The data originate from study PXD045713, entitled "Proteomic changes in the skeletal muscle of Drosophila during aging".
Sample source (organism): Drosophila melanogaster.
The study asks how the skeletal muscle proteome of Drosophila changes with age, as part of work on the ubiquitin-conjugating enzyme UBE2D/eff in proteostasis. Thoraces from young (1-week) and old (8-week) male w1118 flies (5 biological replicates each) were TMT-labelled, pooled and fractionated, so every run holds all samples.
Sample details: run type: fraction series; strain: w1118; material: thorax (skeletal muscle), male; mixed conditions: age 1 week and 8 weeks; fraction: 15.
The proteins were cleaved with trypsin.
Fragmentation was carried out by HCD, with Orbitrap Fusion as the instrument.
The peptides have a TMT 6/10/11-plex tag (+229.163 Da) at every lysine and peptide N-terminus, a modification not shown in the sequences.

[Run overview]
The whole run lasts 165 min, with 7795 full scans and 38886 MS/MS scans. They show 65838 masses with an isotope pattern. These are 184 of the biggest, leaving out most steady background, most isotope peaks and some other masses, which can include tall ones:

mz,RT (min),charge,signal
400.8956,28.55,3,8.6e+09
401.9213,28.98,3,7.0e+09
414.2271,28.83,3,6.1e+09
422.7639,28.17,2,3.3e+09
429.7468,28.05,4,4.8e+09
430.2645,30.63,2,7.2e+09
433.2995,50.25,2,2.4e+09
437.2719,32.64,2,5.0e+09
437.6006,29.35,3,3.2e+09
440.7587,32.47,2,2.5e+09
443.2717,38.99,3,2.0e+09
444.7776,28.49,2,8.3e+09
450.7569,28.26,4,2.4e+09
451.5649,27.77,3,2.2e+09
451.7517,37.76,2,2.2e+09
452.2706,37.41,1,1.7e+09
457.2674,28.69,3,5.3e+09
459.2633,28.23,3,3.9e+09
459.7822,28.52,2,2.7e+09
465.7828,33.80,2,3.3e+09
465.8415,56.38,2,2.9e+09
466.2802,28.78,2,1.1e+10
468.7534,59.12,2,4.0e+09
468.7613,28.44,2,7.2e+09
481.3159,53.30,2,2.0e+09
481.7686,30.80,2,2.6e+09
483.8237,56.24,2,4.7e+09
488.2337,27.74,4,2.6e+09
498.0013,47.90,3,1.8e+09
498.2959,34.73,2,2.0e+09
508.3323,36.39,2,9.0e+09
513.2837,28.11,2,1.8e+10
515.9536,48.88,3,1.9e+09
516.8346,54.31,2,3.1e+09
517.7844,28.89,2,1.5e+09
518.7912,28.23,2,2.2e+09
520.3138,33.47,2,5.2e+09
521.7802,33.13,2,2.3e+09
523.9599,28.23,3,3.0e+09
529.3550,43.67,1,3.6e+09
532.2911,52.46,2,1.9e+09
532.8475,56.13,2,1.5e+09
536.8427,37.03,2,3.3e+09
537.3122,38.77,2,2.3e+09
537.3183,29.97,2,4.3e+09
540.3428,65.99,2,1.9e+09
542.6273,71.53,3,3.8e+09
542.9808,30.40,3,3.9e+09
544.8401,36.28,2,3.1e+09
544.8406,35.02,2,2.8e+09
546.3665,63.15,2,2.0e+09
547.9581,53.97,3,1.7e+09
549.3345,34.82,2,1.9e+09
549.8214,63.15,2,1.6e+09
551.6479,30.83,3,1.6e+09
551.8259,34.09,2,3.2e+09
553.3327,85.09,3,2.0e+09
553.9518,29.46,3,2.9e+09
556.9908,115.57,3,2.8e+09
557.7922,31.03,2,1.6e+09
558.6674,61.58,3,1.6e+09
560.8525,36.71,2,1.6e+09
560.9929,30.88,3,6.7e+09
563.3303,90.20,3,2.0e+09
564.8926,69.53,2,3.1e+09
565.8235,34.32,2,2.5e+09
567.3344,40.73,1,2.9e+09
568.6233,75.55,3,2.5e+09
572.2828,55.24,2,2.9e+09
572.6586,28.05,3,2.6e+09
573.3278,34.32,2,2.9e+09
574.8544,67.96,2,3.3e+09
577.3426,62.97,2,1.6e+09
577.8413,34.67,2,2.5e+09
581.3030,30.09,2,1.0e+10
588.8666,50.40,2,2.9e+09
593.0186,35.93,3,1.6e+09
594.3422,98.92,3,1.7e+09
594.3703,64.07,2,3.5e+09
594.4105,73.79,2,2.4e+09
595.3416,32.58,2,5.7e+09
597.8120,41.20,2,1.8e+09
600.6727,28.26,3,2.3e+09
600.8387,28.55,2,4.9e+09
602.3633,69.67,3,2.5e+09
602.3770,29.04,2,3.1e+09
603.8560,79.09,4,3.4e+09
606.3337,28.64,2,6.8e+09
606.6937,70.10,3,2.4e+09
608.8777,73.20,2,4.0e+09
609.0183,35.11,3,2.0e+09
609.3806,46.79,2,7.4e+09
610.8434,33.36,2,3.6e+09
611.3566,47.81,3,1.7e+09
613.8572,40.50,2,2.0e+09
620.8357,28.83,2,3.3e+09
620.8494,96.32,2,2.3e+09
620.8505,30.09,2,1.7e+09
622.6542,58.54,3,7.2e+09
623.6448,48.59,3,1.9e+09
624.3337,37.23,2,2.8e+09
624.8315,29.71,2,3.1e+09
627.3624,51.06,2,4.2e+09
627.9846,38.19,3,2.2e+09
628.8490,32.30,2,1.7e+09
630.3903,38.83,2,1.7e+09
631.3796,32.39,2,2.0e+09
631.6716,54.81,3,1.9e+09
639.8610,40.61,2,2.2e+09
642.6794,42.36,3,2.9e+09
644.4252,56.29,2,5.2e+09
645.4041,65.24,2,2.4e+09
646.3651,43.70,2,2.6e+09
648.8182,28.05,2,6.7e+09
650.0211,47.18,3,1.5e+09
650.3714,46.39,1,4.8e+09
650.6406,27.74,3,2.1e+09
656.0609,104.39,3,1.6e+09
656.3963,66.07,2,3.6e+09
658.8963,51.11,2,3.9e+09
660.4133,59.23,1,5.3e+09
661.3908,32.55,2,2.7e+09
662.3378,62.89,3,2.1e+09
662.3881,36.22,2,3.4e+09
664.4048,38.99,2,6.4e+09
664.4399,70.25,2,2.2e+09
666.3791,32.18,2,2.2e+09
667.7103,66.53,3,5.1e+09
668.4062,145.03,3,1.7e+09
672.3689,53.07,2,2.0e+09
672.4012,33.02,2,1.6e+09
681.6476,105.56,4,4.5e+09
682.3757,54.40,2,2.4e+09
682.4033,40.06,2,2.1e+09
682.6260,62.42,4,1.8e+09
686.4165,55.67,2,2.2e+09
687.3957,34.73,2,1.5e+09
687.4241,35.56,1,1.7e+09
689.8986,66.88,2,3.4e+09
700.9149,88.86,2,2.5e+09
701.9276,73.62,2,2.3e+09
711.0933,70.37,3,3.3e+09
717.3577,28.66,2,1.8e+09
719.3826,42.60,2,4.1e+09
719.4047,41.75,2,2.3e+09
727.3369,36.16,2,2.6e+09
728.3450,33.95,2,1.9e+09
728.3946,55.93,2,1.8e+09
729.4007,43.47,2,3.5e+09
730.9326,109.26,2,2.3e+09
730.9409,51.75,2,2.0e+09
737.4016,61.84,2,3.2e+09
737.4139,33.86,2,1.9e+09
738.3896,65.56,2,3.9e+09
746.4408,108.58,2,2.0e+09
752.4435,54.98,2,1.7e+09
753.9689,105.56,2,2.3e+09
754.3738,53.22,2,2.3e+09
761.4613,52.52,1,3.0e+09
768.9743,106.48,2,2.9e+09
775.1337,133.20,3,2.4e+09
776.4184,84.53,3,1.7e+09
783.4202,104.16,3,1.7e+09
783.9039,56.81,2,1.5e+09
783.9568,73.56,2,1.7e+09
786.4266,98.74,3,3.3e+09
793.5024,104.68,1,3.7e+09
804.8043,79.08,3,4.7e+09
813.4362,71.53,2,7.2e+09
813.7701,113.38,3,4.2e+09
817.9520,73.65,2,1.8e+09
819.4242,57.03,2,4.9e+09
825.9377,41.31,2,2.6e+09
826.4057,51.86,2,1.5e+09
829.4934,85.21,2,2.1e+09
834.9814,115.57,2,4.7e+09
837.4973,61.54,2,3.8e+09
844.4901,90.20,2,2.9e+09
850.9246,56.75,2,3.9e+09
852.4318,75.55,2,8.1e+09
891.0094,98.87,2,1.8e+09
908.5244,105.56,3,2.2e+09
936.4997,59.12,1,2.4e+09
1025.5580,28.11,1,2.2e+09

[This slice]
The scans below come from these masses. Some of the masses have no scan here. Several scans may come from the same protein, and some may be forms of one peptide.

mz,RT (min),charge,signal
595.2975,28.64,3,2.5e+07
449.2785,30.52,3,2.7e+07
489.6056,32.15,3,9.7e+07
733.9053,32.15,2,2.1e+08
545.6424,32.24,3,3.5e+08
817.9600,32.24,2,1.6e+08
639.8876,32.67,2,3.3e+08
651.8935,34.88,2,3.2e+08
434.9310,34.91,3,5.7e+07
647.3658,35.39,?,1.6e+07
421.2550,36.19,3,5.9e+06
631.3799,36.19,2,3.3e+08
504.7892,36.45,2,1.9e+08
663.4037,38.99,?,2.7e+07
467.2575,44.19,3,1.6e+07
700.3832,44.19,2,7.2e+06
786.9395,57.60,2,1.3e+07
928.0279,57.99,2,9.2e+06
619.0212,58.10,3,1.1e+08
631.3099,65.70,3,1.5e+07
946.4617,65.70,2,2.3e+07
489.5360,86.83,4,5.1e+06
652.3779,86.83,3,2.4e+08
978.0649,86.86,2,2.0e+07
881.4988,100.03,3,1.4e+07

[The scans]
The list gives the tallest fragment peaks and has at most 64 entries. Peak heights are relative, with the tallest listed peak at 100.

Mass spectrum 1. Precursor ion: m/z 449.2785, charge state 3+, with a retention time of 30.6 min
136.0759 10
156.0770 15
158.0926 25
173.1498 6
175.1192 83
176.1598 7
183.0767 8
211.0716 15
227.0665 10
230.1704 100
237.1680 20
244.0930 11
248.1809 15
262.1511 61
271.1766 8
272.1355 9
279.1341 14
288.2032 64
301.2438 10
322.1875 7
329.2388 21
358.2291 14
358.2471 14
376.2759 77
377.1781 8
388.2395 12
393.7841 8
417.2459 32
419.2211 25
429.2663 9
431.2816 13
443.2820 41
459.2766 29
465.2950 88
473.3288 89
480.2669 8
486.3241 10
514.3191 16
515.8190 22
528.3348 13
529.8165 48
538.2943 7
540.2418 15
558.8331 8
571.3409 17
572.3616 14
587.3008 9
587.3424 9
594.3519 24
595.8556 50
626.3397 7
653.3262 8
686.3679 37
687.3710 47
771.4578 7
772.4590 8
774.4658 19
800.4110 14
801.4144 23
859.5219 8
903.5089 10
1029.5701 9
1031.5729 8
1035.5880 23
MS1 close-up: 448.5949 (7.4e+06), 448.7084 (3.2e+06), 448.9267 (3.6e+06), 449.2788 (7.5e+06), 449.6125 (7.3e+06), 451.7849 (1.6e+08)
Best match: QKVDELR 0.80
Identified fragments: 158.09 (y1-NH3) | 175.12 (y1) | 230.17 (cleaved tag) | 271.18 (y2-NH3) | 288.20 (y2) | 358.23 (b1) | 358.25 (b2++) | 417.25 (y3) | 465.30 (b4++) | 529.82 (b5++) | 572.36 (KVD internal)

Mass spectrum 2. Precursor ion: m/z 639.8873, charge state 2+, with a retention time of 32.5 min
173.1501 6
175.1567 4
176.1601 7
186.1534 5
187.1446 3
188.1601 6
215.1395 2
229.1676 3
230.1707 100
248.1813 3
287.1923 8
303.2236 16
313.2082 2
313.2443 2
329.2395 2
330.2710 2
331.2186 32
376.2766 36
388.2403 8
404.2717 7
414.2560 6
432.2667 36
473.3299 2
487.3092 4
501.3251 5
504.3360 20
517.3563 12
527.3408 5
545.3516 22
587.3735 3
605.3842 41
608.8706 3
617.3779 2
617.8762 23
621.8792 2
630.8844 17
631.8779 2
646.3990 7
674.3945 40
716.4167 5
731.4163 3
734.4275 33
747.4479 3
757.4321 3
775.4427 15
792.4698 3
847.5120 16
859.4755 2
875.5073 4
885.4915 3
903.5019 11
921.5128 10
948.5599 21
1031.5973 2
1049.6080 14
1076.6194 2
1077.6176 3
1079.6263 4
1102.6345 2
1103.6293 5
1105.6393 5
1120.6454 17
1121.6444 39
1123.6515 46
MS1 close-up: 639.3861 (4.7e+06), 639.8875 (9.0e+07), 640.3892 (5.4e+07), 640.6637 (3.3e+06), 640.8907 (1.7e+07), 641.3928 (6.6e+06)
Best match: TTIETQK 0.99
Identified fragments: 187.14 (TI-CO internal) | 215.14 (TI internal) | 230.17 (cleaved tag) | 303.22 (a1) | 331.22 (b1) | 376.28 (y1) | 404.27 (a2) | 414.26 (b2-H2O) | 432.27 (b2) | 487.31 (y2-NH3) | 504.34 (y2) | 517.36 (a3) | 527.34 (b3-H2O) | 545.35 (b3) | 587.37 (y3-H2O) | 605.38 (y3) | 630.88 (prec-H2O++) | 646.40 (a4) | 674.39 (b4) | 716.42 (y4-H2O) | 734.43 (y4) | 747.45 (a5) | 757.43 (b5-H2O) | 775.44 (b5) | 847.51 (y5) | 875.51 (a6) | 885.49 (b6-H2O) | 903.50 (b6) | 948.56 (y6)

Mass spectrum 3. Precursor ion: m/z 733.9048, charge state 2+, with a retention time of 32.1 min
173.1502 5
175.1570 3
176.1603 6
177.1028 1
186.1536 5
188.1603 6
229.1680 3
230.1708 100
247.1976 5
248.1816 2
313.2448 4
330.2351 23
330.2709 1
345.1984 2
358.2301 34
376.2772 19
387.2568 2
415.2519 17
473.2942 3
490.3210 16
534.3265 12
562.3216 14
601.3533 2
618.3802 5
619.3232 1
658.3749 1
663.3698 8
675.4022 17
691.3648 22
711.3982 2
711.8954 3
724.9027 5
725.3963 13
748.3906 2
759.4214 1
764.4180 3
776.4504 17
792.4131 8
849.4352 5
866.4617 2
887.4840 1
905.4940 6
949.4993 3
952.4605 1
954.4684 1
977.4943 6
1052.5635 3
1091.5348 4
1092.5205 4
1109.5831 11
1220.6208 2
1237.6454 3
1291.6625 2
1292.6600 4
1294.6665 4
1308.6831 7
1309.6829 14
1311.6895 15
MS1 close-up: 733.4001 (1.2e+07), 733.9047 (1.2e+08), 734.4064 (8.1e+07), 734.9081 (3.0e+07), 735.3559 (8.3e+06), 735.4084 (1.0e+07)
Best match: QGFETGQNK 0.99
Identified fragments: 230.17 (cleaved tag) | 330.24 (a1) | 358.23 (b1) | 376.28 (y1) | 387.26 (a2) | 415.25 (b2) | 473.29 (y2-NH3) | 490.32 (y2) | 534.33 (a3) | 562.32 (b3) | 601.35 (y3-NH3) | 618.38 (y3) | 658.37 (y4-NH3) | 663.37 (a4) | 675.40 (y4) | 691.36 (b4) | 724.90 (prec-H2O++) | 725.40 (prec-NH3++) | 759.42 (y5-NH3) | 764.42 (a5) | 776.45 (y5) | 792.41 (b5) | 849.44 (b6) | 887.48 (y6-H2O) | 905.49 (y6) | 949.50 (a7) | 977.49 (b7) | 1052.56 (y7) | 1091.53 (b8) | 1109.58 (y8)

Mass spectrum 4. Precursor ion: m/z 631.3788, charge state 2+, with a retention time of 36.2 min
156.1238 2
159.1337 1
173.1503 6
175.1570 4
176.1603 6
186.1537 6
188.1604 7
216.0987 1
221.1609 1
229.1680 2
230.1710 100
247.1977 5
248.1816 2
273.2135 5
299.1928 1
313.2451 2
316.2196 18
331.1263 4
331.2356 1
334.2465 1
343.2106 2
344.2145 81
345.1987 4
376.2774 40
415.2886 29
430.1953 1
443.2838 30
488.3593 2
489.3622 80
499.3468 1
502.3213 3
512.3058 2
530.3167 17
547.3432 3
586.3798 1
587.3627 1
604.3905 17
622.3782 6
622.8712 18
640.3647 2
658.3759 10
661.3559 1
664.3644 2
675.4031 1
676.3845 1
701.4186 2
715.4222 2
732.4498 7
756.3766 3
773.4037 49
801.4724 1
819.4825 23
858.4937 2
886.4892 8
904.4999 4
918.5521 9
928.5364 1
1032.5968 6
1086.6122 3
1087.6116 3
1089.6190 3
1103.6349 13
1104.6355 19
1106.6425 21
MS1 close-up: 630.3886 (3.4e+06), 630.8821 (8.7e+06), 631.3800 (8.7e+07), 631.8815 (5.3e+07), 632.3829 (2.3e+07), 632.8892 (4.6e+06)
Best match: NVSQDLK 0.99
Identified fragments: 216.10 (SQ internal) | 230.17 (cleaved tag) | 316.22 (a1) | 331.13 (SQD internal) | 344.21 (b1) | 376.28 (y1) | 415.29 (a2) | 430.20 (VSQD internal) | 443.28 (b2) | 489.36 (y2) | 502.32 (a3) | 512.31 (b3-H2O) | 530.32 (b3) | 586.38 (y3-H2O) | 587.36 (y3-NH3) | 604.39 (y3) | 622.38 (prec-H2O++) | 622.87 (prec-NH3++) | 640.36 (b4-H2O) | 658.38 (b4) | 715.42 (y4-NH3) | 732.45 (y4) | 756.38 (b5-NH3) | 773.40 (b5) | 801.47 (y5-H2O) | 819.48 (y5) | 858.49 (a6) | 886.49 (b6) | 918.55 (y6)

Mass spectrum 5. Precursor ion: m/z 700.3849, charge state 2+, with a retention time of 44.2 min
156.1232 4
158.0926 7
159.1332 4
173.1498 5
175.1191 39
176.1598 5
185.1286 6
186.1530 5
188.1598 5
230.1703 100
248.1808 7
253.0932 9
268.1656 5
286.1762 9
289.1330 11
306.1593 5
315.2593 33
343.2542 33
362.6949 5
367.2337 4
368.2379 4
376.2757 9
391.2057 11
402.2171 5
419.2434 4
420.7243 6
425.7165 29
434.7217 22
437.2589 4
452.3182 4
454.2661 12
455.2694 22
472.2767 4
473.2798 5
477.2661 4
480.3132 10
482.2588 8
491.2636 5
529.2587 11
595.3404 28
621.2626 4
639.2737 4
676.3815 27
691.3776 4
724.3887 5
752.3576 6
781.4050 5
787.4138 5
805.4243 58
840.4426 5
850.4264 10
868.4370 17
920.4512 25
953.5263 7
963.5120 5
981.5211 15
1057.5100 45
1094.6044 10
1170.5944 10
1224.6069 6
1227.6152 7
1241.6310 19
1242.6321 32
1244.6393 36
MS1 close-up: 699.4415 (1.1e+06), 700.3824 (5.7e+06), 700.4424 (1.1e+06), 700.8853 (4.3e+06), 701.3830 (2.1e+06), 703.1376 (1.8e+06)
Best match: IHDEGSLLMR 0.99
Identified fragments: 158.09 (y1-NH3) | 175.12 (y1) | 230.17 (cleaved tag) | 253.09 (HD internal) | 289.13 (y2-NH3) | 306.16 (y2) | 315.26 (a1) | 343.25 (b1) | 391.21 (b5++) | 402.22 (y3-NH3) | 419.24 (y3) | 425.72 (b6-H2O++) | 434.72 (b6++) | 452.32 (a2) | 480.31 (b2) | 482.26 (b7-H2O++) | 491.26 (b7++) | 529.26 (y9++) | 595.34 (b3) | 676.38 (y6) | 691.38 (prec-H2O++) | 724.39 (b4) | 781.41 (b5) | 787.41 (y7-H2O) | 805.42 (y7) | 840.44 (a6) | 850.43 (b6-H2O) | 868.44 (b6) | 920.45 (y8) | 953.53 (a7) | 963.51 (b7-H2O) | 981.52 (b7) | 1057.51 (y9) | 1094.60 (b8)

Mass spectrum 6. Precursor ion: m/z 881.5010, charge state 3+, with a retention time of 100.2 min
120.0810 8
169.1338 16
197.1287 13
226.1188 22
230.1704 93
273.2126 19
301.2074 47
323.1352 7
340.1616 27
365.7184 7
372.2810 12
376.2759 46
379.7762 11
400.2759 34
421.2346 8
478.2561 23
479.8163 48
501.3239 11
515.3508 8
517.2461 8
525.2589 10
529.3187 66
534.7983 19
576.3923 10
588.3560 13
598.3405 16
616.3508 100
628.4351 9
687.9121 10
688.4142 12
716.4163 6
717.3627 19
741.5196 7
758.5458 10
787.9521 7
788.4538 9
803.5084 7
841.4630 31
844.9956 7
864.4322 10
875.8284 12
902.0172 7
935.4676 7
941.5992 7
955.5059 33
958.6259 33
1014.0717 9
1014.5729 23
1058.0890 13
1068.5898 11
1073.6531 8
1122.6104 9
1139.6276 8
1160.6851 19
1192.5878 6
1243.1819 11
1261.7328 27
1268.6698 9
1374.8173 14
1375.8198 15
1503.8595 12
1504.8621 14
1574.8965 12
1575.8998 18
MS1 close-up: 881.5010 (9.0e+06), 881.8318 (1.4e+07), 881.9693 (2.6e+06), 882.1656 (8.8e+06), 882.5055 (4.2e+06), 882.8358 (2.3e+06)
Best match: AVESPQNLAELTSDAELLRK 0.99
Identified fragments: 226.12 (PQ internal) | 230.17 (cleaved tag) | 273.21 (a1) | 301.21 (b1) | 340.16 (PQN internal) | 372.28 (a2) | 376.28 (y1) | 379.78 (y4++) | 400.28 (b2) | 479.82 (y6++) | 501.32 (a3) | 515.35 (y2-NH3) | 529.32 (b3) | 588.36 (a4) | 598.34 (b4-H2O) | 616.35 (b4) | 628.44 (y3-NH3) | 687.91 (y10++) | 688.41 (y10++ M+1) | 741.52 (y4-NH3) | 758.55 (y4) | 787.95 (y12++) | 788.45 (y12++ M+1) | 841.46 (b6) | 875.83 (prec-NH3+++) | 941.60 (y6-NH3) | 955.51 (b7) | 958.63 (y6) | 1014.07 (y16++) | 1068.59 (b8) | 1073.65 (y7) | 1122.61 (b9-NH3) | 1139.63 (b9) | 1160.69 (y8) | 1261.73 (y9) | 1268.67 (b10) | 1374.82 (y10) | 1375.82 (y10 M+1) | 1503.86 (y11) | 1504.86 (y11 M+1) | 1574.90 (y12) | 1575.90 (y12 M+1)

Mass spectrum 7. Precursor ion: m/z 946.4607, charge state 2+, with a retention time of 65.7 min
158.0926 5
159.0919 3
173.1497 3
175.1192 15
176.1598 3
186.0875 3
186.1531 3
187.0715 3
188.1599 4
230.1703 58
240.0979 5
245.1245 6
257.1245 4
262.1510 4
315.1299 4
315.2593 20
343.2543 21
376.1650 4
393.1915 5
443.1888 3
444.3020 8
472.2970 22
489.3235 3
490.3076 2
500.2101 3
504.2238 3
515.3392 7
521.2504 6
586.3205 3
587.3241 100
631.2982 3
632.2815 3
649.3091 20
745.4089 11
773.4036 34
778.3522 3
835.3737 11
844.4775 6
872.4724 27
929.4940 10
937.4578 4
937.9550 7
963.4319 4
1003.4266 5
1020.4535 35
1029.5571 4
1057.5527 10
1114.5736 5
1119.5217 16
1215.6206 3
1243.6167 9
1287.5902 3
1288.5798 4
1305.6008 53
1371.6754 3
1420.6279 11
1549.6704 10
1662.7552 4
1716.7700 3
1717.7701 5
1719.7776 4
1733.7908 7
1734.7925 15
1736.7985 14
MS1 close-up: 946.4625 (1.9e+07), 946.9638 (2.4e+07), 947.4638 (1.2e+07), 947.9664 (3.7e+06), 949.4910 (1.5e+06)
Best match: LEDWVGQGEQQMSR 0.99
Identified fragments: 158.09 (y1-NH3) | 159.09 (imm. W) | 175.12 (y1) | 186.09 (GQ internal) | 187.07 (GE internal) | 230.17 (cleaved tag) | 245.12 (y2-NH3) | 257.12 (QQ internal) | 262.15 (y2) | 315.13 (QGE internal) | 315.26 (a1) | 343.25 (b1) | 376.17 (y3-NH3) | 393.19 (y3) | 443.19 (QGEQ internal) | 444.30 (a2) | 472.30 (b2) | 504.22 (y4-NH3) | 521.25 (y4) | 587.32 (b3) | 631.30 (y5-H2O) | 632.28 (y5-NH3) | 649.31 (y5) | 745.41 (a4) | 773.40 (b4) | 778.35 (y6) | 835.37 (y7) | 844.48 (a5) | 872.47 (b5) | 929.49 (b6) | 937.46 (prec-H2O++) | 937.96 (prec-NH3++) | 963.43 (y8) | 1003.43 (y9-NH3) | 1020.45 (y9) | 1029.56 (a7) | 1057.55 (b7) | 1114.57 (b8) | 1119.52 (y10) | 1215.62 (a9) | 1243.62 (b9) | 1287.59 (y11-H2O) | 1288.58 (y11-NH3) | 1305.60 (y11) | 1371.68 (b10) | 1420.63 (y12) | 1549.67 (y13)

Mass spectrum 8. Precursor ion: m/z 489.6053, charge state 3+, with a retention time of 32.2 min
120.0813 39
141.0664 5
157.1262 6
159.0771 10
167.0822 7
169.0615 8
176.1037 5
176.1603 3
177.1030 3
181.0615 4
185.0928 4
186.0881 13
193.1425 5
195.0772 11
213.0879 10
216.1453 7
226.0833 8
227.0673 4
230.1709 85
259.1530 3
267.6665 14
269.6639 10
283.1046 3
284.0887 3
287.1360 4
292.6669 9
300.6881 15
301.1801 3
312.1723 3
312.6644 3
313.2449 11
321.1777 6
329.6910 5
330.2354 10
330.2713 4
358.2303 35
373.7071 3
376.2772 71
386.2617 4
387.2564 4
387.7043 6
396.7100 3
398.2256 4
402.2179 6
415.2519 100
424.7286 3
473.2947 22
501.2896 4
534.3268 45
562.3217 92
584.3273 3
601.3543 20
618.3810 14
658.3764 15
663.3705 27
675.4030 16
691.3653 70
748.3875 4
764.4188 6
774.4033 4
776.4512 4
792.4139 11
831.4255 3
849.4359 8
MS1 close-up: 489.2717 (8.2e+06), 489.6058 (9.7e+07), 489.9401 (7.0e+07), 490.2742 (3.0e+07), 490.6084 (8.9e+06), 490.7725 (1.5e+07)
The same neutral mass as scan 3, in a different charge state and at about the same time. Shared peaks include that scan's b3, b4, b5, b6, y1, y3, y4 and y5.
Best match: QGFETGQNK 0.99
Identified fragments: 120.08 (imm. F) | 141.07 (TG-H2O internal) | 159.08 (TG internal) | 186.09 (GQ internal) | 230.17 (cleaved tag) | 287.14 (TGQ internal) | 301.18 (y3-NH3++) | 329.69 (y4-NH3++) | 330.24 (a1) | 358.23 (b1) | 376.28 (y1) | 387.26 (a2) | 398.23 (b2-NH3) | 415.25 (b2) | 473.29 (y2-NH3) | 534.33 (a3) | 562.32 (b3) | 601.35 (y3-NH3) | 618.38 (y3) | 658.38 (y4-NH3) | 663.37 (a4) | 675.40 (y4) | 691.37 (b4) | 764.42 (a5) | 774.40 (b5-H2O) | 776.45 (y5) | 792.41 (b5) | 831.43 (b6-H2O) | 849.44 (b6)

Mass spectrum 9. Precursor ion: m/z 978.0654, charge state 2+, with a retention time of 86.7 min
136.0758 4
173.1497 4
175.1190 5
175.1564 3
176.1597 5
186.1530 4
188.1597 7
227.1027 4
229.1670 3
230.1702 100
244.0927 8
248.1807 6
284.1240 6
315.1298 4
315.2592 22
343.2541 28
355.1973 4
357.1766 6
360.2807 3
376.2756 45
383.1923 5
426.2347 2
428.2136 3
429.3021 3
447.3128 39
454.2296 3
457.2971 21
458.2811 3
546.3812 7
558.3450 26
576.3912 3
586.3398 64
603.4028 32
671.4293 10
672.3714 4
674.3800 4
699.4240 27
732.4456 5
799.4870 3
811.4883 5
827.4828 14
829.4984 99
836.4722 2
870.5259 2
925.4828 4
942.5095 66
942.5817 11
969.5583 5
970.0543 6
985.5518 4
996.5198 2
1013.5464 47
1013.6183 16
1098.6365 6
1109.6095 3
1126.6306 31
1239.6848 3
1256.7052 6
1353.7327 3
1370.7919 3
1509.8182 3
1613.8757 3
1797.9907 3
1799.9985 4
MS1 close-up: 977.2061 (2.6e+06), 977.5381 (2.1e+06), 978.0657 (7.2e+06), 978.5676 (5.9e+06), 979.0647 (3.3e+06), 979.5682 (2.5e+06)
Best match: INEIQDALPEGVAK 0.99
Identified fragments: 227.10 (PE internal) | 230.17 (cleaved tag) | 244.09 (NE internal) | 284.12 (PEG internal) | 315.13 (QDA internal) | 315.26 (a1) | 343.25 (b1) | 357.18 (NEI internal) | 376.28 (y1) | 383.19 (PEGV internal) | 428.21 (IQDA internal) | 429.30 (a2) | 447.31 (y2) | 454.23 (PEGVA internal) | 457.30 (b2) | 546.38 (y3) | 558.35 (a3) | 586.34 (b3) | 603.40 (y4) | 671.43 (a4) | 699.42 (b4) | 732.45 (y5) | 799.49 (a5) | 811.49 (y6-H2O) | 827.48 (b5) | 829.50 (y6) | 925.48 (b6-NH3) | 942.51 (b6) | 942.58 (y7) | 969.56 (prec-NH3++) | 970.05 (prec-NH3++ M+1) | 985.55 (a7) | 996.52 (b7-NH3) | 1013.55 (b7) | 1013.62 (y8) | 1098.64 (a8) | 1109.61 (b8-NH3) | 1126.63 (b8) | 1239.68 (y10-NH3) | 1256.71 (y10)

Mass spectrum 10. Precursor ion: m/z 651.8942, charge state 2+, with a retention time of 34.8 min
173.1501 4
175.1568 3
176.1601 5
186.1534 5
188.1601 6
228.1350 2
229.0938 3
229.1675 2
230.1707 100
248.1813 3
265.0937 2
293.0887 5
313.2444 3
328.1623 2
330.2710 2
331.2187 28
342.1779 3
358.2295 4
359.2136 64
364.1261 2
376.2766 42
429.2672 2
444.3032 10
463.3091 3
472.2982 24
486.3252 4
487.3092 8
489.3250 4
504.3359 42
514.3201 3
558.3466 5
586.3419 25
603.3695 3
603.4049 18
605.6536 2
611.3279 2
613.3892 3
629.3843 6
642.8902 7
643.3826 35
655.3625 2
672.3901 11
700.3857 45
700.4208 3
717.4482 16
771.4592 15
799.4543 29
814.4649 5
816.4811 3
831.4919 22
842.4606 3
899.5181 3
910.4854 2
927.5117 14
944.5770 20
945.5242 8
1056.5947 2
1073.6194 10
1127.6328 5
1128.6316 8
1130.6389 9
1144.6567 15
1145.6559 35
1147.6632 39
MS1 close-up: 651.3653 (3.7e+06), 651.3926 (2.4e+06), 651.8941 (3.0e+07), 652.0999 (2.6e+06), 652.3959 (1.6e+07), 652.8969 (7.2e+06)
Best match: ELNNVQK 0.99
Identified fragments: 228.14 (LN internal) | 229.09 (NN internal) | 230.17 (cleaved tag) | 328.16 (NNV internal) | 331.22 (a1) | 342.18 (LNN internal) | 359.21 (b1) | 376.28 (y1) | 444.30 (a2) | 472.30 (b2) | 486.33 (y2-H2O) | 487.31 (y2-NH3) | 504.34 (y2) | 558.35 (a3) | 586.34 (b3) | 603.40 (y3) | 642.89 (prec-H2O++) | 643.38 (prec-NH3++) | 672.39 (a4) | 700.39 (b4) | 700.42 (y4-NH3) | 717.45 (y4) | 771.46 (a5) | 799.45 (b5) | 814.46 (y5-NH3) | 831.49 (y5) | 899.52 (a6) | 910.49 (b6-NH3) | 927.51 (b6) | 944.58 (y6)

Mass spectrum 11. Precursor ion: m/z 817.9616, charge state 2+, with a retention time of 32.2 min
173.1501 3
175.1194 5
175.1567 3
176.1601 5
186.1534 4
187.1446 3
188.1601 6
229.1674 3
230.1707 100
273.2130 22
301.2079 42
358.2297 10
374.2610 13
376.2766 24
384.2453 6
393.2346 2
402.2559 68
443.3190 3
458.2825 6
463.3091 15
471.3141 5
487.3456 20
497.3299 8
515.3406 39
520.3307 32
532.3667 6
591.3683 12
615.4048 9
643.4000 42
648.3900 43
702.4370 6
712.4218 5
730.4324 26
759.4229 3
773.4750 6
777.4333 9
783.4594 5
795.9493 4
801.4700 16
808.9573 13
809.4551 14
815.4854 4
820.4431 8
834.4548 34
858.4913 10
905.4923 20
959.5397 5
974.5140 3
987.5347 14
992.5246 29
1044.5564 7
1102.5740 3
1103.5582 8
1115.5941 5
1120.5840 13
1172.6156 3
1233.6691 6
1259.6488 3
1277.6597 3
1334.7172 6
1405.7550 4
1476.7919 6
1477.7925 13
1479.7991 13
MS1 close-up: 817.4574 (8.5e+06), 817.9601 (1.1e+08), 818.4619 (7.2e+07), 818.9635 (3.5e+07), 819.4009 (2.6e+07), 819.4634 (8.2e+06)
Best match: ATIQSAGEGAGSK 0.99
Identified fragments: 230.17 (cleaved tag) | 273.21 (a1) | 301.21 (b1) | 374.26 (a2) | 376.28 (y1) | 384.25 (b2-H2O) | 402.26 (b2) | 463.31 (y2) | 487.35 (a3) | 497.33 (b3-H2O) | 515.34 (b3) | 520.33 (y3) | 591.37 (y4) | 615.40 (a4) | 643.40 (b4) | 648.39 (y5) | 702.44 (a5) | 712.42 (b5-H2O) | 730.43 (b5) | 759.42 (y6-H2O) | 773.48 (a6) | 777.43 (y6) | 783.46 (b6-H2O) | 801.47 (b6) | 808.96 (prec-H2O++) | 809.46 (prec-NH3++) | 834.45 (y7) | 858.49 (b7) | 905.49 (y8) | 959.54 (a8) | 974.51 (y9-H2O) | 987.53 (b8) | 992.52 (y9) | 1044.56 (b9) | 1102.57 (y10-H2O) | 1103.56 (y10-NH3) | 1115.59 (b10) | 1120.58 (y10) | 1172.62 (b11) | 1233.67 (y11) | 1259.65 (b12) | 1334.72 (y12)

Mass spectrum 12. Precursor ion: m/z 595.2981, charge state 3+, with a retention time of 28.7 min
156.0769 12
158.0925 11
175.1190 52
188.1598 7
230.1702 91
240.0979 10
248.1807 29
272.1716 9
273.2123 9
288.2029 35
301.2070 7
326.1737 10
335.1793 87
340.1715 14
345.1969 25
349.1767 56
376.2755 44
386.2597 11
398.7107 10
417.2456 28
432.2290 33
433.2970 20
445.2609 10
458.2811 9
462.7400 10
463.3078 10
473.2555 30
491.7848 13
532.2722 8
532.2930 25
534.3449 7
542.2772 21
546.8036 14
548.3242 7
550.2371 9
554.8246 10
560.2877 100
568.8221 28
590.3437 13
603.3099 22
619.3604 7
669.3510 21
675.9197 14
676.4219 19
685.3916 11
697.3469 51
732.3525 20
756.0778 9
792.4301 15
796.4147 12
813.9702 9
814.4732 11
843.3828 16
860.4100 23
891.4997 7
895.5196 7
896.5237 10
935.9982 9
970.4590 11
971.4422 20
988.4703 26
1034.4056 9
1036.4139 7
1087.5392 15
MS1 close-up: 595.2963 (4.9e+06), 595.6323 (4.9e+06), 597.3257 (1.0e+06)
Best match: DQSHVQQEADELR 0.99
Identified fragments: 158.09 (y1-NH3) | 175.12 (y1) | 230.17 (cleaved tag) | 288.20 (y2) | 340.17 (b4-H2O++) | 345.20 (b1) | 349.18 (b4++) | 398.71 (b5++) | 417.25 (y3) | 445.26 (a2) | 462.74 (b6++) | 473.26 (b2) | 532.27 (y4) | 532.29 (a3) | 542.28 (b3-H2O) | 560.29 (b3) | 603.31 (y5) | 669.35 (a4) | 697.35 (b4) | 732.35 (y6) | 796.41 (b5) | 843.38 (y7-NH3) | 860.41 (y7) | 970.46 (y8-H2O) | 971.44 (y8-NH3) | 988.47 (y8) | 1087.54 (y9)

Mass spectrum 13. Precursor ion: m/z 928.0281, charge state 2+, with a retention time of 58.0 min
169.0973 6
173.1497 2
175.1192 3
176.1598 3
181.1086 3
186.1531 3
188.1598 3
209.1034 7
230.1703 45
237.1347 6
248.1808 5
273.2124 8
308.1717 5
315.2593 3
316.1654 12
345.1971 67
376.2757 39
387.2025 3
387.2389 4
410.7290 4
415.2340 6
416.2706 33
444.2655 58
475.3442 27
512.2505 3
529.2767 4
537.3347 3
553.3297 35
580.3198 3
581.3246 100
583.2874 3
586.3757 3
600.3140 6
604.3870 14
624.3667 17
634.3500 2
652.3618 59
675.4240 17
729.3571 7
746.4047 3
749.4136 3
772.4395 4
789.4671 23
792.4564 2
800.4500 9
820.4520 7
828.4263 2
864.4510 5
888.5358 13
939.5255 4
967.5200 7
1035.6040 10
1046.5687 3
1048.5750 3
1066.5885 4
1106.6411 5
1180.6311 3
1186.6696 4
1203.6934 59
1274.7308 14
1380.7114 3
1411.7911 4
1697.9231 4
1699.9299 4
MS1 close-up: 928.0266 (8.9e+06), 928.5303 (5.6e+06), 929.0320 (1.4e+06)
Best match: DVHAPAFVNAEVK 0.99
Identified fragments: 169.10 (AP internal) | 181.11 (HA-CO internal) | 209.10 (HA internal) | 230.17 (cleaved tag) | 237.13 (VH internal) | 308.17 (VHA internal) | 316.17 (PAF internal) | 345.20 (b1) | 376.28 (y1) | 387.20 (APAF internal) | 410.73 (b6++) | 415.23 (PAFV internal) | 416.27 (a2) | 444.27 (b2) | 475.34 (y2) | 529.28 (PAFVN internal) | 553.33 (a3) | 581.32 (b3) | 586.38 (y3-H2O) | 600.31 (PAFVNA internal) | 604.39 (y3) | 624.37 (a4) | 634.35 (b4-H2O) | 652.36 (b4) | 675.42 (y4) | 749.41 (b5) | 772.44 (y5-NH3) | 789.47 (y5) | 792.46 (a6) | 820.45 (b6) | 888.54 (y6) | 939.53 (a7) | 967.52 (b7) | 1035.60 (y7) | 1048.58 (b8-H2O) | 1066.59 (b8) | 1106.64 (y8) | 1180.63 (b9) | 1186.67 (y9-NH3) | 1203.69 (y9) | 1274.73 (y10) | 1380.71 (b11) | 1411.79 (y11)

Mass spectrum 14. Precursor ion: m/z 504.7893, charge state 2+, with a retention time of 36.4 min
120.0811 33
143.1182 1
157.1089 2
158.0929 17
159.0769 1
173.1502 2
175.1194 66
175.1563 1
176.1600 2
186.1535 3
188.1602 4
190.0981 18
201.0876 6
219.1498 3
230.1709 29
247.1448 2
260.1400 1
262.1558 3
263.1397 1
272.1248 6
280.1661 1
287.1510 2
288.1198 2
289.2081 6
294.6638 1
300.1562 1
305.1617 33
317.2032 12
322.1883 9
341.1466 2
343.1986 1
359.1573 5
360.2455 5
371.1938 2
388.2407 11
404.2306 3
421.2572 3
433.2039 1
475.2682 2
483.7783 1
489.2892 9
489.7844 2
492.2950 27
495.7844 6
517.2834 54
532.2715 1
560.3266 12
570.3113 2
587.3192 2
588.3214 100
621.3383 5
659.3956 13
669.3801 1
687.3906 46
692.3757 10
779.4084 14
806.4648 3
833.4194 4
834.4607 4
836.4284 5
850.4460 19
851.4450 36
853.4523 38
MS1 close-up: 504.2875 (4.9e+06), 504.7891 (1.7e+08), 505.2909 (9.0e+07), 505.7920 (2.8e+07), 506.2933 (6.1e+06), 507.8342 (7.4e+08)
Best match: SAEAVFR 0.99
Identified fragments: 120.08 (imm. F) | 157.11 (y1-H2O) | 158.09 (y1-NH3) | 175.12 (y1) | 201.09 (AE internal) | 219.15 (VF-CO internal) | 230.17 (cleaved tag) | 247.14 (VF internal) | 272.12 (AEA internal) | 289.21 (a1) | 300.16 (EAV internal) | 305.16 (y2-NH3) | 317.20 (b1) | 322.19 (y2) | 360.25 (a2) | 371.19 (AEAV internal) | 388.24 (b2) | 404.23 (y3-NH3) | 421.26 (y3) | 475.27 (y4-NH3) | 489.29 (a3) | 492.30 (y4) | 495.78 (prec-H2O++) | 517.28 (b3) | 560.33 (a4) | 570.31 (b4-H2O) | 588.32 (b4) | 621.34 (y5) | 659.40 (a5) | 669.38 (b5-H2O) | 687.39 (b5) | 692.38 (y6) | 806.46 (a6) | 834.46 (b6)

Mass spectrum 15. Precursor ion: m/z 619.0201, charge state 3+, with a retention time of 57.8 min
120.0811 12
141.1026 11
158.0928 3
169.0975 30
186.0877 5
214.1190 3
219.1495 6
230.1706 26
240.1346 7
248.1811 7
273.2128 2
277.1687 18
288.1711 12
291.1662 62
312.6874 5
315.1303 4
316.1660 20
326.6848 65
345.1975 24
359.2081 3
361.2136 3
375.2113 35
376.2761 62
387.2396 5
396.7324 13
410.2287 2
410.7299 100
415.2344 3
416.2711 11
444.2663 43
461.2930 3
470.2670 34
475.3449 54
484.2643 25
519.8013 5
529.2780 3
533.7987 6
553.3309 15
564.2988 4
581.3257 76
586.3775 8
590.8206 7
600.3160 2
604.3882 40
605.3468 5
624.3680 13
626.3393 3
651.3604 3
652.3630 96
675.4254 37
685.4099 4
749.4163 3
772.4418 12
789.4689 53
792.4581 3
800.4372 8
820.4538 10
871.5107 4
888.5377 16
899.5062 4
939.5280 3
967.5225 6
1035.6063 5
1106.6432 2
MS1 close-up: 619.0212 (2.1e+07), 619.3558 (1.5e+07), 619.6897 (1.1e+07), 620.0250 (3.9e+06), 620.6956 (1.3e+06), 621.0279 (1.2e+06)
The same neutral mass as scan 13, in a different charge state and at about the same time. Shared peaks include that scan's y1, y2, y3, y4, y5, y6, y7 and y8.
Best match: DVHAPAFVNAEVK 0.99
Identified fragments: 120.08 (imm. F) | 141.10 (AP-CO internal) | 158.09 (NA-CO internal) | 169.10 (AP internal) | 186.09 (NA internal) | 214.12 (VN internal) | 230.17 (cleaved tag) | 240.13 (APA internal) | 291.17 (b3++) | 315.13 (NAE internal) | 316.17 (PAF internal) | 326.68 (b4++) | 345.20 (b1) | 375.21 (b5++) | 376.28 (y1) | 410.73 (b6++) | 415.23 (PAFV internal) | 416.27 (a2) | 444.27 (b2) | 475.34 (y2) | 484.26 (b7++) | 529.28 (PAFVN internal) | 533.80 (b8++) | 553.33 (a3) | 581.33 (b3) | 586.38 (y3-H2O) | 590.82 (b9++) | 600.32 (PAFVNA internal) | 604.39 (y3) | 624.37 (a4) | 626.34 (b10++) | 652.36 (b4) | 675.43 (y4) | 749.42 (b5) | 772.44 (y5-NH3) | 789.47 (y5) | 792.46 (a6) | 820.45 (b6) | 871.51 (y6-NH3) | 888.54 (y6) | 939.53 (a7) | 967.52 (b7) | 1035.61 (y7) | 1106.64 (y8)

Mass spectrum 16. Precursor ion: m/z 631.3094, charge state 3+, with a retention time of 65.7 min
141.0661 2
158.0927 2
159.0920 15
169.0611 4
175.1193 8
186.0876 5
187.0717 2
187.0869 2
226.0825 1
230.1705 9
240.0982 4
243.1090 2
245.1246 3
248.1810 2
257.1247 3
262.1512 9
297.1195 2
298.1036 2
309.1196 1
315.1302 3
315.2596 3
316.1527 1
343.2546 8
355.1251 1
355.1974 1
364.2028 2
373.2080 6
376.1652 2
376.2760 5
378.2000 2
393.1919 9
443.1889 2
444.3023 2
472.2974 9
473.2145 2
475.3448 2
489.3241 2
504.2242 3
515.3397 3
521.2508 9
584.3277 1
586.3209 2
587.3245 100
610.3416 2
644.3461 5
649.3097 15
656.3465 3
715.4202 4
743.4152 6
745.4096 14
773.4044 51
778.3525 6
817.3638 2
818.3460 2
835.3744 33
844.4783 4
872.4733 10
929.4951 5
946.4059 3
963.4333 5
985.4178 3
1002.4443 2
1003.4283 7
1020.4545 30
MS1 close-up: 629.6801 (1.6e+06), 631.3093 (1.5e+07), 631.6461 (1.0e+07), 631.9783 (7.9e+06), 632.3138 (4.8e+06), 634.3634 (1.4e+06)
Same neutral mass as scan 7, in a different charge state and at about the same time. Recurring here: scan 7's y2, y3, y4, y5, y6, y7, y8 and y9.
Best match: LEDWVGQGEQQMSR 0.99
Identified fragments: 158.09 (y1-NH3) | 159.09 (imm. W) | 169.06 (GE-H2O internal) | 175.12 (y1) | 186.09 (GQ internal) | 187.07 (GE internal) | 230.17 (cleaved tag) | 243.11 (GQG internal) | 245.12 (y2-NH3) | 257.12 (QQ internal) | 262.15 (y2) | 297.12 (QGE-H2O internal) | 315.13 (QGE internal) | 315.26 (a1) | 316.15 (y5-H2O++) | 343.25 (b1) | 376.17 (y3-NH3) | 393.19 (y3) | 443.19 (QGEQ internal) | 444.30 (a2) | 472.30 (b2) | 473.21 (y8-H2O++) | 504.22 (y4-NH3) | 521.25 (y4) | 587.32 (b3) | 649.31 (y5) | 745.41 (a4) | 773.40 (b4) | 778.35 (y6) | 817.36 (y7-H2O) | 818.35 (y7-NH3) | 835.37 (y7) | 844.48 (a5) | 872.47 (b5) | 929.50 (b6) | 946.41 (y8-NH3) | 963.43 (y8) | 1002.44 (y9-H2O) | 1003.43 (y9-NH3) | 1020.45 (y9)

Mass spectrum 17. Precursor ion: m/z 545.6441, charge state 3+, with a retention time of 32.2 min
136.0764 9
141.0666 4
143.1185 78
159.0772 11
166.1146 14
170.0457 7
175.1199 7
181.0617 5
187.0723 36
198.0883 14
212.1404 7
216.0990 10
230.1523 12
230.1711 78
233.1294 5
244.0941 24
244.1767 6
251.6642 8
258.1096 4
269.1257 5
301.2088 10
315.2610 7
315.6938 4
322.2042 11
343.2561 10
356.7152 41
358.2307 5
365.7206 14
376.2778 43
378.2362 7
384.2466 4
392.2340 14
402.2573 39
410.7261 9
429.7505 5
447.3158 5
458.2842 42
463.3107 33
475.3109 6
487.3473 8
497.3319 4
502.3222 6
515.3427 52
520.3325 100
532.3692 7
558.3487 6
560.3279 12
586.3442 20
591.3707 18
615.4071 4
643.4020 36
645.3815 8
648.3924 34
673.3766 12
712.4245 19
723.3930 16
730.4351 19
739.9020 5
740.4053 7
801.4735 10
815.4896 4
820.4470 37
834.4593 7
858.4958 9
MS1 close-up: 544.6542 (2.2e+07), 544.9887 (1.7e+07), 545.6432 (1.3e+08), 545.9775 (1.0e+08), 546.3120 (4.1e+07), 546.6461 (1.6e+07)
The same neutral mass as scan 11, in a different charge state and at about the same time. Recurring here: scan 11's b6, b7, y1, y2, y3, y4, y5 and y7.
Best match: ATIQSAGEGAGSK 0.99
Identified fragments: 141.07 (SA-H2O internal) | 159.08 (SA internal) | 187.07 (GE internal) | 198.09 (QS-H2O internal) | 216.10 (QS internal) | 230.17 (cleaved tag) | 244.09 (GEG internal) | 251.66 (y3-H2O++) | 258.11 (AGE internal) | 301.21 (b1) | 315.69 (y5-H2O++) | 376.28 (y1) | 384.25 (b2-H2O) | 402.26 (b2) | 463.31 (y2) | 487.35 (a3) | 497.33 (b3-H2O) | 502.32 (y3-H2O) | 515.34 (b3) | 520.33 (y3) | 591.37 (y4) | 615.41 (a4) | 643.40 (b4) | 648.39 (y5) | 712.42 (b5-H2O) | 730.44 (b5) | 801.47 (b6) | 834.46 (y7) | 858.50 (b7)

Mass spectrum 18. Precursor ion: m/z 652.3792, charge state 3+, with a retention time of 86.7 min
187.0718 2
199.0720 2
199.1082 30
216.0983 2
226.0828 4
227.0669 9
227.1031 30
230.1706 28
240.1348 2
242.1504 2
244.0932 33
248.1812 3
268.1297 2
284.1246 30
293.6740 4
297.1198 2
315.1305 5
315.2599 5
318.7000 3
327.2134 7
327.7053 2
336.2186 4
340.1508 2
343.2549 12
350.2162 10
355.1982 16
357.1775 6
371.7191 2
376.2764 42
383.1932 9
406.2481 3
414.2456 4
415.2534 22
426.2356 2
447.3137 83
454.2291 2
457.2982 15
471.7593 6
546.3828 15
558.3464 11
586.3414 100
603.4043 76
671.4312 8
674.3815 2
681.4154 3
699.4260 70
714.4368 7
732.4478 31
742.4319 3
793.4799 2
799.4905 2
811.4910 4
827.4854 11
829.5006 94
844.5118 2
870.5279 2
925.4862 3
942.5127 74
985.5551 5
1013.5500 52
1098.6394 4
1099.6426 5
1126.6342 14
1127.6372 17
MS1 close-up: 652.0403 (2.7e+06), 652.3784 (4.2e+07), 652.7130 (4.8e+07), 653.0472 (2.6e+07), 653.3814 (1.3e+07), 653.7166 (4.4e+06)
Same neutral mass as scan 9, at another charge and at about the same time. Shared peaks include that scan's b7, b8, y1, y2, y3, y4, y5 and y6.
Best match: INEIQDALPEGVAK 0.99
Identified fragments: 187.07 (DA internal) | 199.11 (PE-CO internal) | 216.10 (NE-CO internal) | 226.08 (NE-H2O internal) | 227.10 (PE internal) | 230.17 (cleaved tag) | 242.15 (IQ internal) | 244.09 (NE internal) | 284.12 (PEG internal) | 315.13 (QDA internal) | 315.26 (a1) | 343.25 (b1) | 357.18 (NEI internal) | 376.28 (y1) | 383.19 (PEGV internal) | 406.25 (y6-H2O++) | 415.25 (y6++) | 447.31 (y2) | 454.23 (PEGVA internal) | 457.30 (b2) | 546.38 (y3) | 558.35 (a3) | 586.34 (b3) | 603.40 (y4) | 671.43 (a4) | 681.42 (b4-H2O) | 699.43 (b4) | 714.44 (y5-H2O) | 732.45 (y5) | 799.49 (a5) | 811.49 (y6-H2O) | 827.49 (b5) | 829.50 (y6) | 925.49 (b6-NH3) | 942.51 (b6) | 985.56 (a7) | 1013.55 (b7) | 1098.64 (a8) | 1099.64 (a8 M+1) | 1126.63 (b8) | 1127.64 (b8 M+1)

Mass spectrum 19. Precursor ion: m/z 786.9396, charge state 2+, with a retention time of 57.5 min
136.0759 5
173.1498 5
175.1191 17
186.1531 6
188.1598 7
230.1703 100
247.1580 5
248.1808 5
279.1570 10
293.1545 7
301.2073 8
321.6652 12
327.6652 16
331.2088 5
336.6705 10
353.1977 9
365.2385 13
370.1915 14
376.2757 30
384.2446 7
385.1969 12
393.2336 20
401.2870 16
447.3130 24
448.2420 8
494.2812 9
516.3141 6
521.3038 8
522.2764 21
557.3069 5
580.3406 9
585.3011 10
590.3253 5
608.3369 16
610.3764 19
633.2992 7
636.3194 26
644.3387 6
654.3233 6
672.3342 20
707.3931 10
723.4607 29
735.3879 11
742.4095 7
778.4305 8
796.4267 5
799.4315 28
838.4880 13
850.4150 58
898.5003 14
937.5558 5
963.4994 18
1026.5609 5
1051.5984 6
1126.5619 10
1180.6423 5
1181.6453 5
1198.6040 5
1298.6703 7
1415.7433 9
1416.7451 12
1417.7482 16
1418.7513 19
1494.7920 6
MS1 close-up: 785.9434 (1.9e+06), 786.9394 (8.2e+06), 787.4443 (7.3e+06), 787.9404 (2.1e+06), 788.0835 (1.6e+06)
Best match: YENVDLYAK 0.99
Identified fragments: 136.08 (imm. Y) | 230.17 (cleaved tag) | 365.24 (a1) | 376.28 (y1) | 393.23 (b1) | 447.31 (y2) | 494.28 (a2) | 522.28 (b2) | 610.38 (y3) | 636.32 (b3) | 707.39 (a4) | 723.46 (y4) | 735.39 (b4) | 778.43 (prec-NH3++) | 838.49 (y5) | 850.42 (b5) | 937.56 (y6) | 963.50 (b6) | 1051.60 (y7) | 1126.56 (b7) | 1180.64 (y8) | 1181.65 (y8 M+1)
Apparently also in the isolation window: AM(ox)HSPPPVGNTQVGPEDLIR [z=3] - 175.12 (y1) | 401.29 (y3) | 448.24 (b2) | 516.31 (y4) | 585.30 (b3) | 672.33 (b4) | 742.41 (y6) | 799.43 (y7) | 898.50 (y8) | 1026.56 (y9) | 1298.67 (y12) | 1494.79 (y14)

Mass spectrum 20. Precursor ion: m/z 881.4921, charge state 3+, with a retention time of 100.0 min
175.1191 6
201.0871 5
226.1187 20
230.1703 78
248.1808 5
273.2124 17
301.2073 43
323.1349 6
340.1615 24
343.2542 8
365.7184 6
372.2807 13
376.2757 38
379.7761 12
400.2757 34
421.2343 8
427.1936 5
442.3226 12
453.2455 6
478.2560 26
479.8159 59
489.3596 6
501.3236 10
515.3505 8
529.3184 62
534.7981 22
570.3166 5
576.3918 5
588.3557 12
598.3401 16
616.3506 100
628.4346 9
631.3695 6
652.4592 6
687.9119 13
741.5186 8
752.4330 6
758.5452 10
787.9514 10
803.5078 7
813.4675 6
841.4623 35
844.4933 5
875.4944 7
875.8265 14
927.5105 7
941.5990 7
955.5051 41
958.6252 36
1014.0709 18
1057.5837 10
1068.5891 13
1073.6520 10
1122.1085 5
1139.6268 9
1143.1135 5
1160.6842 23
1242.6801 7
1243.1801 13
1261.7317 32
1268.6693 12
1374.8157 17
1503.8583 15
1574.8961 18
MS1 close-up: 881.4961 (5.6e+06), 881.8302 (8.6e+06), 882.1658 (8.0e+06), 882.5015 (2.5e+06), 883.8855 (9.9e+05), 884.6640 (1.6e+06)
The same precursor as scan 6 and at about the same time. The peaks in common include scan 6's y8, y9, y10, y10++, y11, y12, y12++ and y16++.
Best match: AVESPQNLAELTSDAELLRK 0.90
Identified fragments: 201.09 (AE internal) | 226.12 (PQ internal) | 230.17 (cleaved tag) | 273.21 (a1) | 301.21 (b1) | 340.16 (PQN internal) | 372.28 (a2) | 376.28 (y1) | 379.78 (y4++) | 400.28 (b2) | 427.19 (SPQN internal) | 453.25 (PQNL internal) | 479.82 (y6++) | 501.32 (a3) | 515.35 (y2-NH3) | 529.32 (b3) | 588.36 (a4) | 598.34 (b4-H2O) | 616.35 (b4) | 628.43 (y3-NH3) | 631.37 (y9++) | 687.91 (y10++) | 741.52 (y4-NH3) | 752.43 (y11++) | 758.55 (y4) | 787.95 (y12++) | 813.47 (a6) | 841.46 (b6) | 844.49 (y13++) | 875.49 (prec-H2O+++) | 875.83 (prec-NH3+++) | 927.51 (a7) | 941.60 (y6-NH3) | 955.51 (b7) | 958.63 (y6) | 1014.07 (y16++) | 1057.58 (y17++) | 1068.59 (b8) | 1073.65 (y7) | 1122.11 (y18++) | 1139.63 (b9) | 1160.68 (y8) | 1261.73 (y9) | 1268.67 (b10) | 1374.82 (y10) | 1503.86 (y11) | 1574.90 (y12)

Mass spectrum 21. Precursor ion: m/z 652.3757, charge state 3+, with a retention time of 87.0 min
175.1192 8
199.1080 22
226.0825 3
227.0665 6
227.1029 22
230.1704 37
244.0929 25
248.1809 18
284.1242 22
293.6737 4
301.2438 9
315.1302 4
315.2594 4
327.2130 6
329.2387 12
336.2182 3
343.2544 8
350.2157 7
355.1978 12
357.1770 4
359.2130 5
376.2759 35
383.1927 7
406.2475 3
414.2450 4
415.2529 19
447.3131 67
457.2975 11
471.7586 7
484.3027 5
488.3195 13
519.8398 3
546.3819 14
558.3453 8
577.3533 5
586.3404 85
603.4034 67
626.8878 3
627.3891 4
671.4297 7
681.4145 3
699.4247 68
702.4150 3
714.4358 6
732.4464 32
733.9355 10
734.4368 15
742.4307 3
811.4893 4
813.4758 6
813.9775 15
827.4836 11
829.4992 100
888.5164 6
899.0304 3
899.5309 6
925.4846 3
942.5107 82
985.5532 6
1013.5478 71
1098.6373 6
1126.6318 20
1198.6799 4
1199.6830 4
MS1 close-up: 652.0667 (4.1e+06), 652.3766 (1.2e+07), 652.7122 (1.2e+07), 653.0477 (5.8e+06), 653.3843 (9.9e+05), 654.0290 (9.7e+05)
The same precursor as scan 18 and at about the same time. Recurring here: scan 18's b8, y1, y2, y3, y4, y5, y6 and y6++.
Best match: INEIQDALPEGVAK 0.90
Identified fragments: 199.11 (PE-CO internal) | 226.08 (NE-H2O internal) | 227.10 (PE internal) | 230.17 (cleaved tag) | 244.09 (NE internal) | 284.12 (PEG internal) | 315.13 (QDA internal) | 315.26 (a1) | 343.25 (b1) | 357.18 (NEI internal) | 376.28 (y1) | 383.19 (PEGV internal) | 406.25 (y6-H2O++) | 415.25 (y6++) | 447.31 (y2) | 457.30 (b2) | 546.38 (y3) | 558.35 (a3) | 586.34 (b3) | 603.40 (y4) | 671.43 (a4) | 681.41 (b4-H2O) | 699.42 (b4) | 714.44 (y5-H2O) | 732.45 (y5) | 811.49 (y6-H2O) | 827.48 (b5) | 829.50 (y6) | 925.48 (b6-NH3) | 942.51 (b6) | 985.55 (a7) | 1013.55 (b7) | 1098.64 (a8) | 1126.63 (b8)

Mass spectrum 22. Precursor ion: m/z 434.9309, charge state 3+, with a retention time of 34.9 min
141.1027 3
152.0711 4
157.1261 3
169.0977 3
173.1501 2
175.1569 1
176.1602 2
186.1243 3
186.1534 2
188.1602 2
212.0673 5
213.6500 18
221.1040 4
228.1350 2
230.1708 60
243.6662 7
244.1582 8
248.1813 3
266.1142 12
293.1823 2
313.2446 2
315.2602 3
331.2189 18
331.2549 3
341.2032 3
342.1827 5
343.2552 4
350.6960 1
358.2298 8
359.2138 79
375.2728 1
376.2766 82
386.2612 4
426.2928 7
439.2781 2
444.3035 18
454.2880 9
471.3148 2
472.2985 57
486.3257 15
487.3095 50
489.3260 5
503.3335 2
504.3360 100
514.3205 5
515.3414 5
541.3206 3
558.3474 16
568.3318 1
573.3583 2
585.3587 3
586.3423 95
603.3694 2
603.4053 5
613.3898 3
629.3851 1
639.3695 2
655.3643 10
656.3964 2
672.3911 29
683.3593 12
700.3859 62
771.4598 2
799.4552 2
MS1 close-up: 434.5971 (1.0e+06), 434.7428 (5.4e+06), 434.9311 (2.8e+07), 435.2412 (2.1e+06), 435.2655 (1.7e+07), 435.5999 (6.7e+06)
The same neutral mass as scan 10, at another charge and at about the same time. The peaks in common include that scan's b1, b2, b3, b4, b5, y1, y2 and y3.
Best match: ELNNVQK 0.99
Identified fragments: 228.14 (LN internal) | 230.17 (cleaved tag) | 244.16 (y2-NH3++) | 331.22 (a1) | 359.21 (b1) | 376.28 (y1) | 444.30 (a2) | 454.29 (b2-H2O) | 472.30 (b2) | 486.33 (y2-H2O) | 487.31 (y2-NH3) | 504.34 (y2) | 558.35 (a3) | 568.33 (b3-H2O) | 586.34 (b3) | 603.41 (y3) | 672.39 (a4) | 683.36 (b4-NH3) | 700.39 (b4) | 771.46 (a5) | 799.46 (b5)

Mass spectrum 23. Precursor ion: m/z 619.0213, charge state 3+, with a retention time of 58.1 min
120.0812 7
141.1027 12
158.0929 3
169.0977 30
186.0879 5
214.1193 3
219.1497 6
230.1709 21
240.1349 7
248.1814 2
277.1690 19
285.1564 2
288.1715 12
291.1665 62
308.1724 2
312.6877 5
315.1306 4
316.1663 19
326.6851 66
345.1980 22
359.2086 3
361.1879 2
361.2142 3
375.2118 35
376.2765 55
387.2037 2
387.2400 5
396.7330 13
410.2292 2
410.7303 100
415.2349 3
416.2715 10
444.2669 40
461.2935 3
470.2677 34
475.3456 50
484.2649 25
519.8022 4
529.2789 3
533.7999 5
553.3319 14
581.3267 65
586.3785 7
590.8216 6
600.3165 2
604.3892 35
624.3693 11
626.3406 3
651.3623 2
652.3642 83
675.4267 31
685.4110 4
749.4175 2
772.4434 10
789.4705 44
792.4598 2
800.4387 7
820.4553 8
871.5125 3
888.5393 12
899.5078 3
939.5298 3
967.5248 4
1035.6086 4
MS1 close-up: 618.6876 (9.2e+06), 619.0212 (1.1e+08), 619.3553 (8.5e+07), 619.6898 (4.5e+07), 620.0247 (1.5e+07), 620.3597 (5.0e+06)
Same neutral mass as scan 13, in a different charge state and at about the same time. Shared peaks include that scan's b7, y1, y2, y3, y4, y5, y6 and y7.
Best match: DVHAPAFVNAEVK 0.99
Identified fragments: 120.08 (imm. F) | 141.10 (AP-CO internal) | 158.09 (NA-CO internal) | 169.10 (AP internal) | 186.09 (NA internal) | 214.12 (VN internal) | 230.17 (cleaved tag) | 240.13 (APA internal) | 285.16 (VNA internal) | 291.17 (b3++) | 308.17 (VHA internal) | 315.13 (NAE internal) | 316.17 (PAF internal) | 326.69 (b4++) | 345.20 (b1) | 361.19 (FVN internal) | 375.21 (b5++) | 376.28 (y1) | 387.20 (APAF internal) | 410.73 (b6++) | 415.23 (PAFV internal) | 416.27 (a2) | 444.27 (b2) | 475.35 (y2) | 484.26 (b7++) | 529.28 (PAFVN internal) | 533.80 (b8++) | 553.33 (a3) | 581.33 (b3) | 586.38 (y3-H2O) | 590.82 (b9++) | 600.32 (PAFVNA internal) | 604.39 (y3) | 624.37 (a4) | 626.34 (b10++) | 652.36 (b4) | 675.43 (y4) | 749.42 (b5) | 772.44 (y5-NH3) | 789.47 (y5) | 792.46 (a6) | 820.46 (b6) | 871.51 (y6-NH3) | 888.54 (y6) | 939.53 (a7) | 967.52 (b7) | 1035.61 (y7)

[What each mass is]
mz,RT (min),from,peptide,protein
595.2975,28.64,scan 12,DQSHVQQEADELR,Msp300
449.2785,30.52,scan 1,QKVDELR (uncertain),"Msp300, if the peptide is right"
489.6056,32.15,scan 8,QGFETGQNK,Msp300
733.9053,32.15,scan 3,QGFETGQNK,Msp300
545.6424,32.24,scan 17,ATIQSAGEGAGSK,Msp300
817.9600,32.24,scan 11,ATIQSAGEGAGSK,Msp300
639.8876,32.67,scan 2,TTIETQK,Msp300
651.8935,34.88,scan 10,ELNNVQK,Msp300
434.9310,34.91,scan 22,ELNNVQK,Msp300
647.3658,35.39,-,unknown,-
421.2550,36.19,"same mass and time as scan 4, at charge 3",NVSQDLK,Msp300
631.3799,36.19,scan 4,NVSQDLK,Msp300
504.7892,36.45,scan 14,SAEAVFR,Msp300
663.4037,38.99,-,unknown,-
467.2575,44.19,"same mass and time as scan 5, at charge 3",IHDEGSLLMR,Msp300
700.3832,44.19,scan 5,IHDEGSLLMR,Msp300
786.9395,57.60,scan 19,YENVDLYAK,Msp300
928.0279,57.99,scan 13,DVHAPAFVNAEVK,Msp300
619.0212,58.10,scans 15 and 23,DVHAPAFVNAEVK,Msp300
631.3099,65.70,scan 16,LEDWVGQGEQQMSR,Msp300
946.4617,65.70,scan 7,LEDWVGQGEQQMSR,Msp300
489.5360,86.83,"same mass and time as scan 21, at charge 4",INEIQDALPEGVAK,Msp300
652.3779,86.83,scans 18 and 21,INEIQDALPEGVAK,Msp300
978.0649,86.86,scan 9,INEIQDALPEGVAK,Msp300
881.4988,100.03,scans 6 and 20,AVESPQNLAELTSDAELLRK,Msp300

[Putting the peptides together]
- Scans 2, 3, 4, 5, 6, 7, 8, 9, 10, 11, 12, 13, 14, 15, 16, 17, 18, 19, 20, 21, 22 and 23: 13 peptides of Muscle-specific protein 300 kDa (Msp300, M9MRD1). These scans cover residues 890-902, 1539-1545, 1887-1899, 1959-1965, 2257-2270, 2626-2635, 2974-2980, 2982-2990, 3069-3088, 3982-3988, 4326-4339, 5376-5388 and 5838-5846 of its 12345 residues. Scan 1 may belong here too.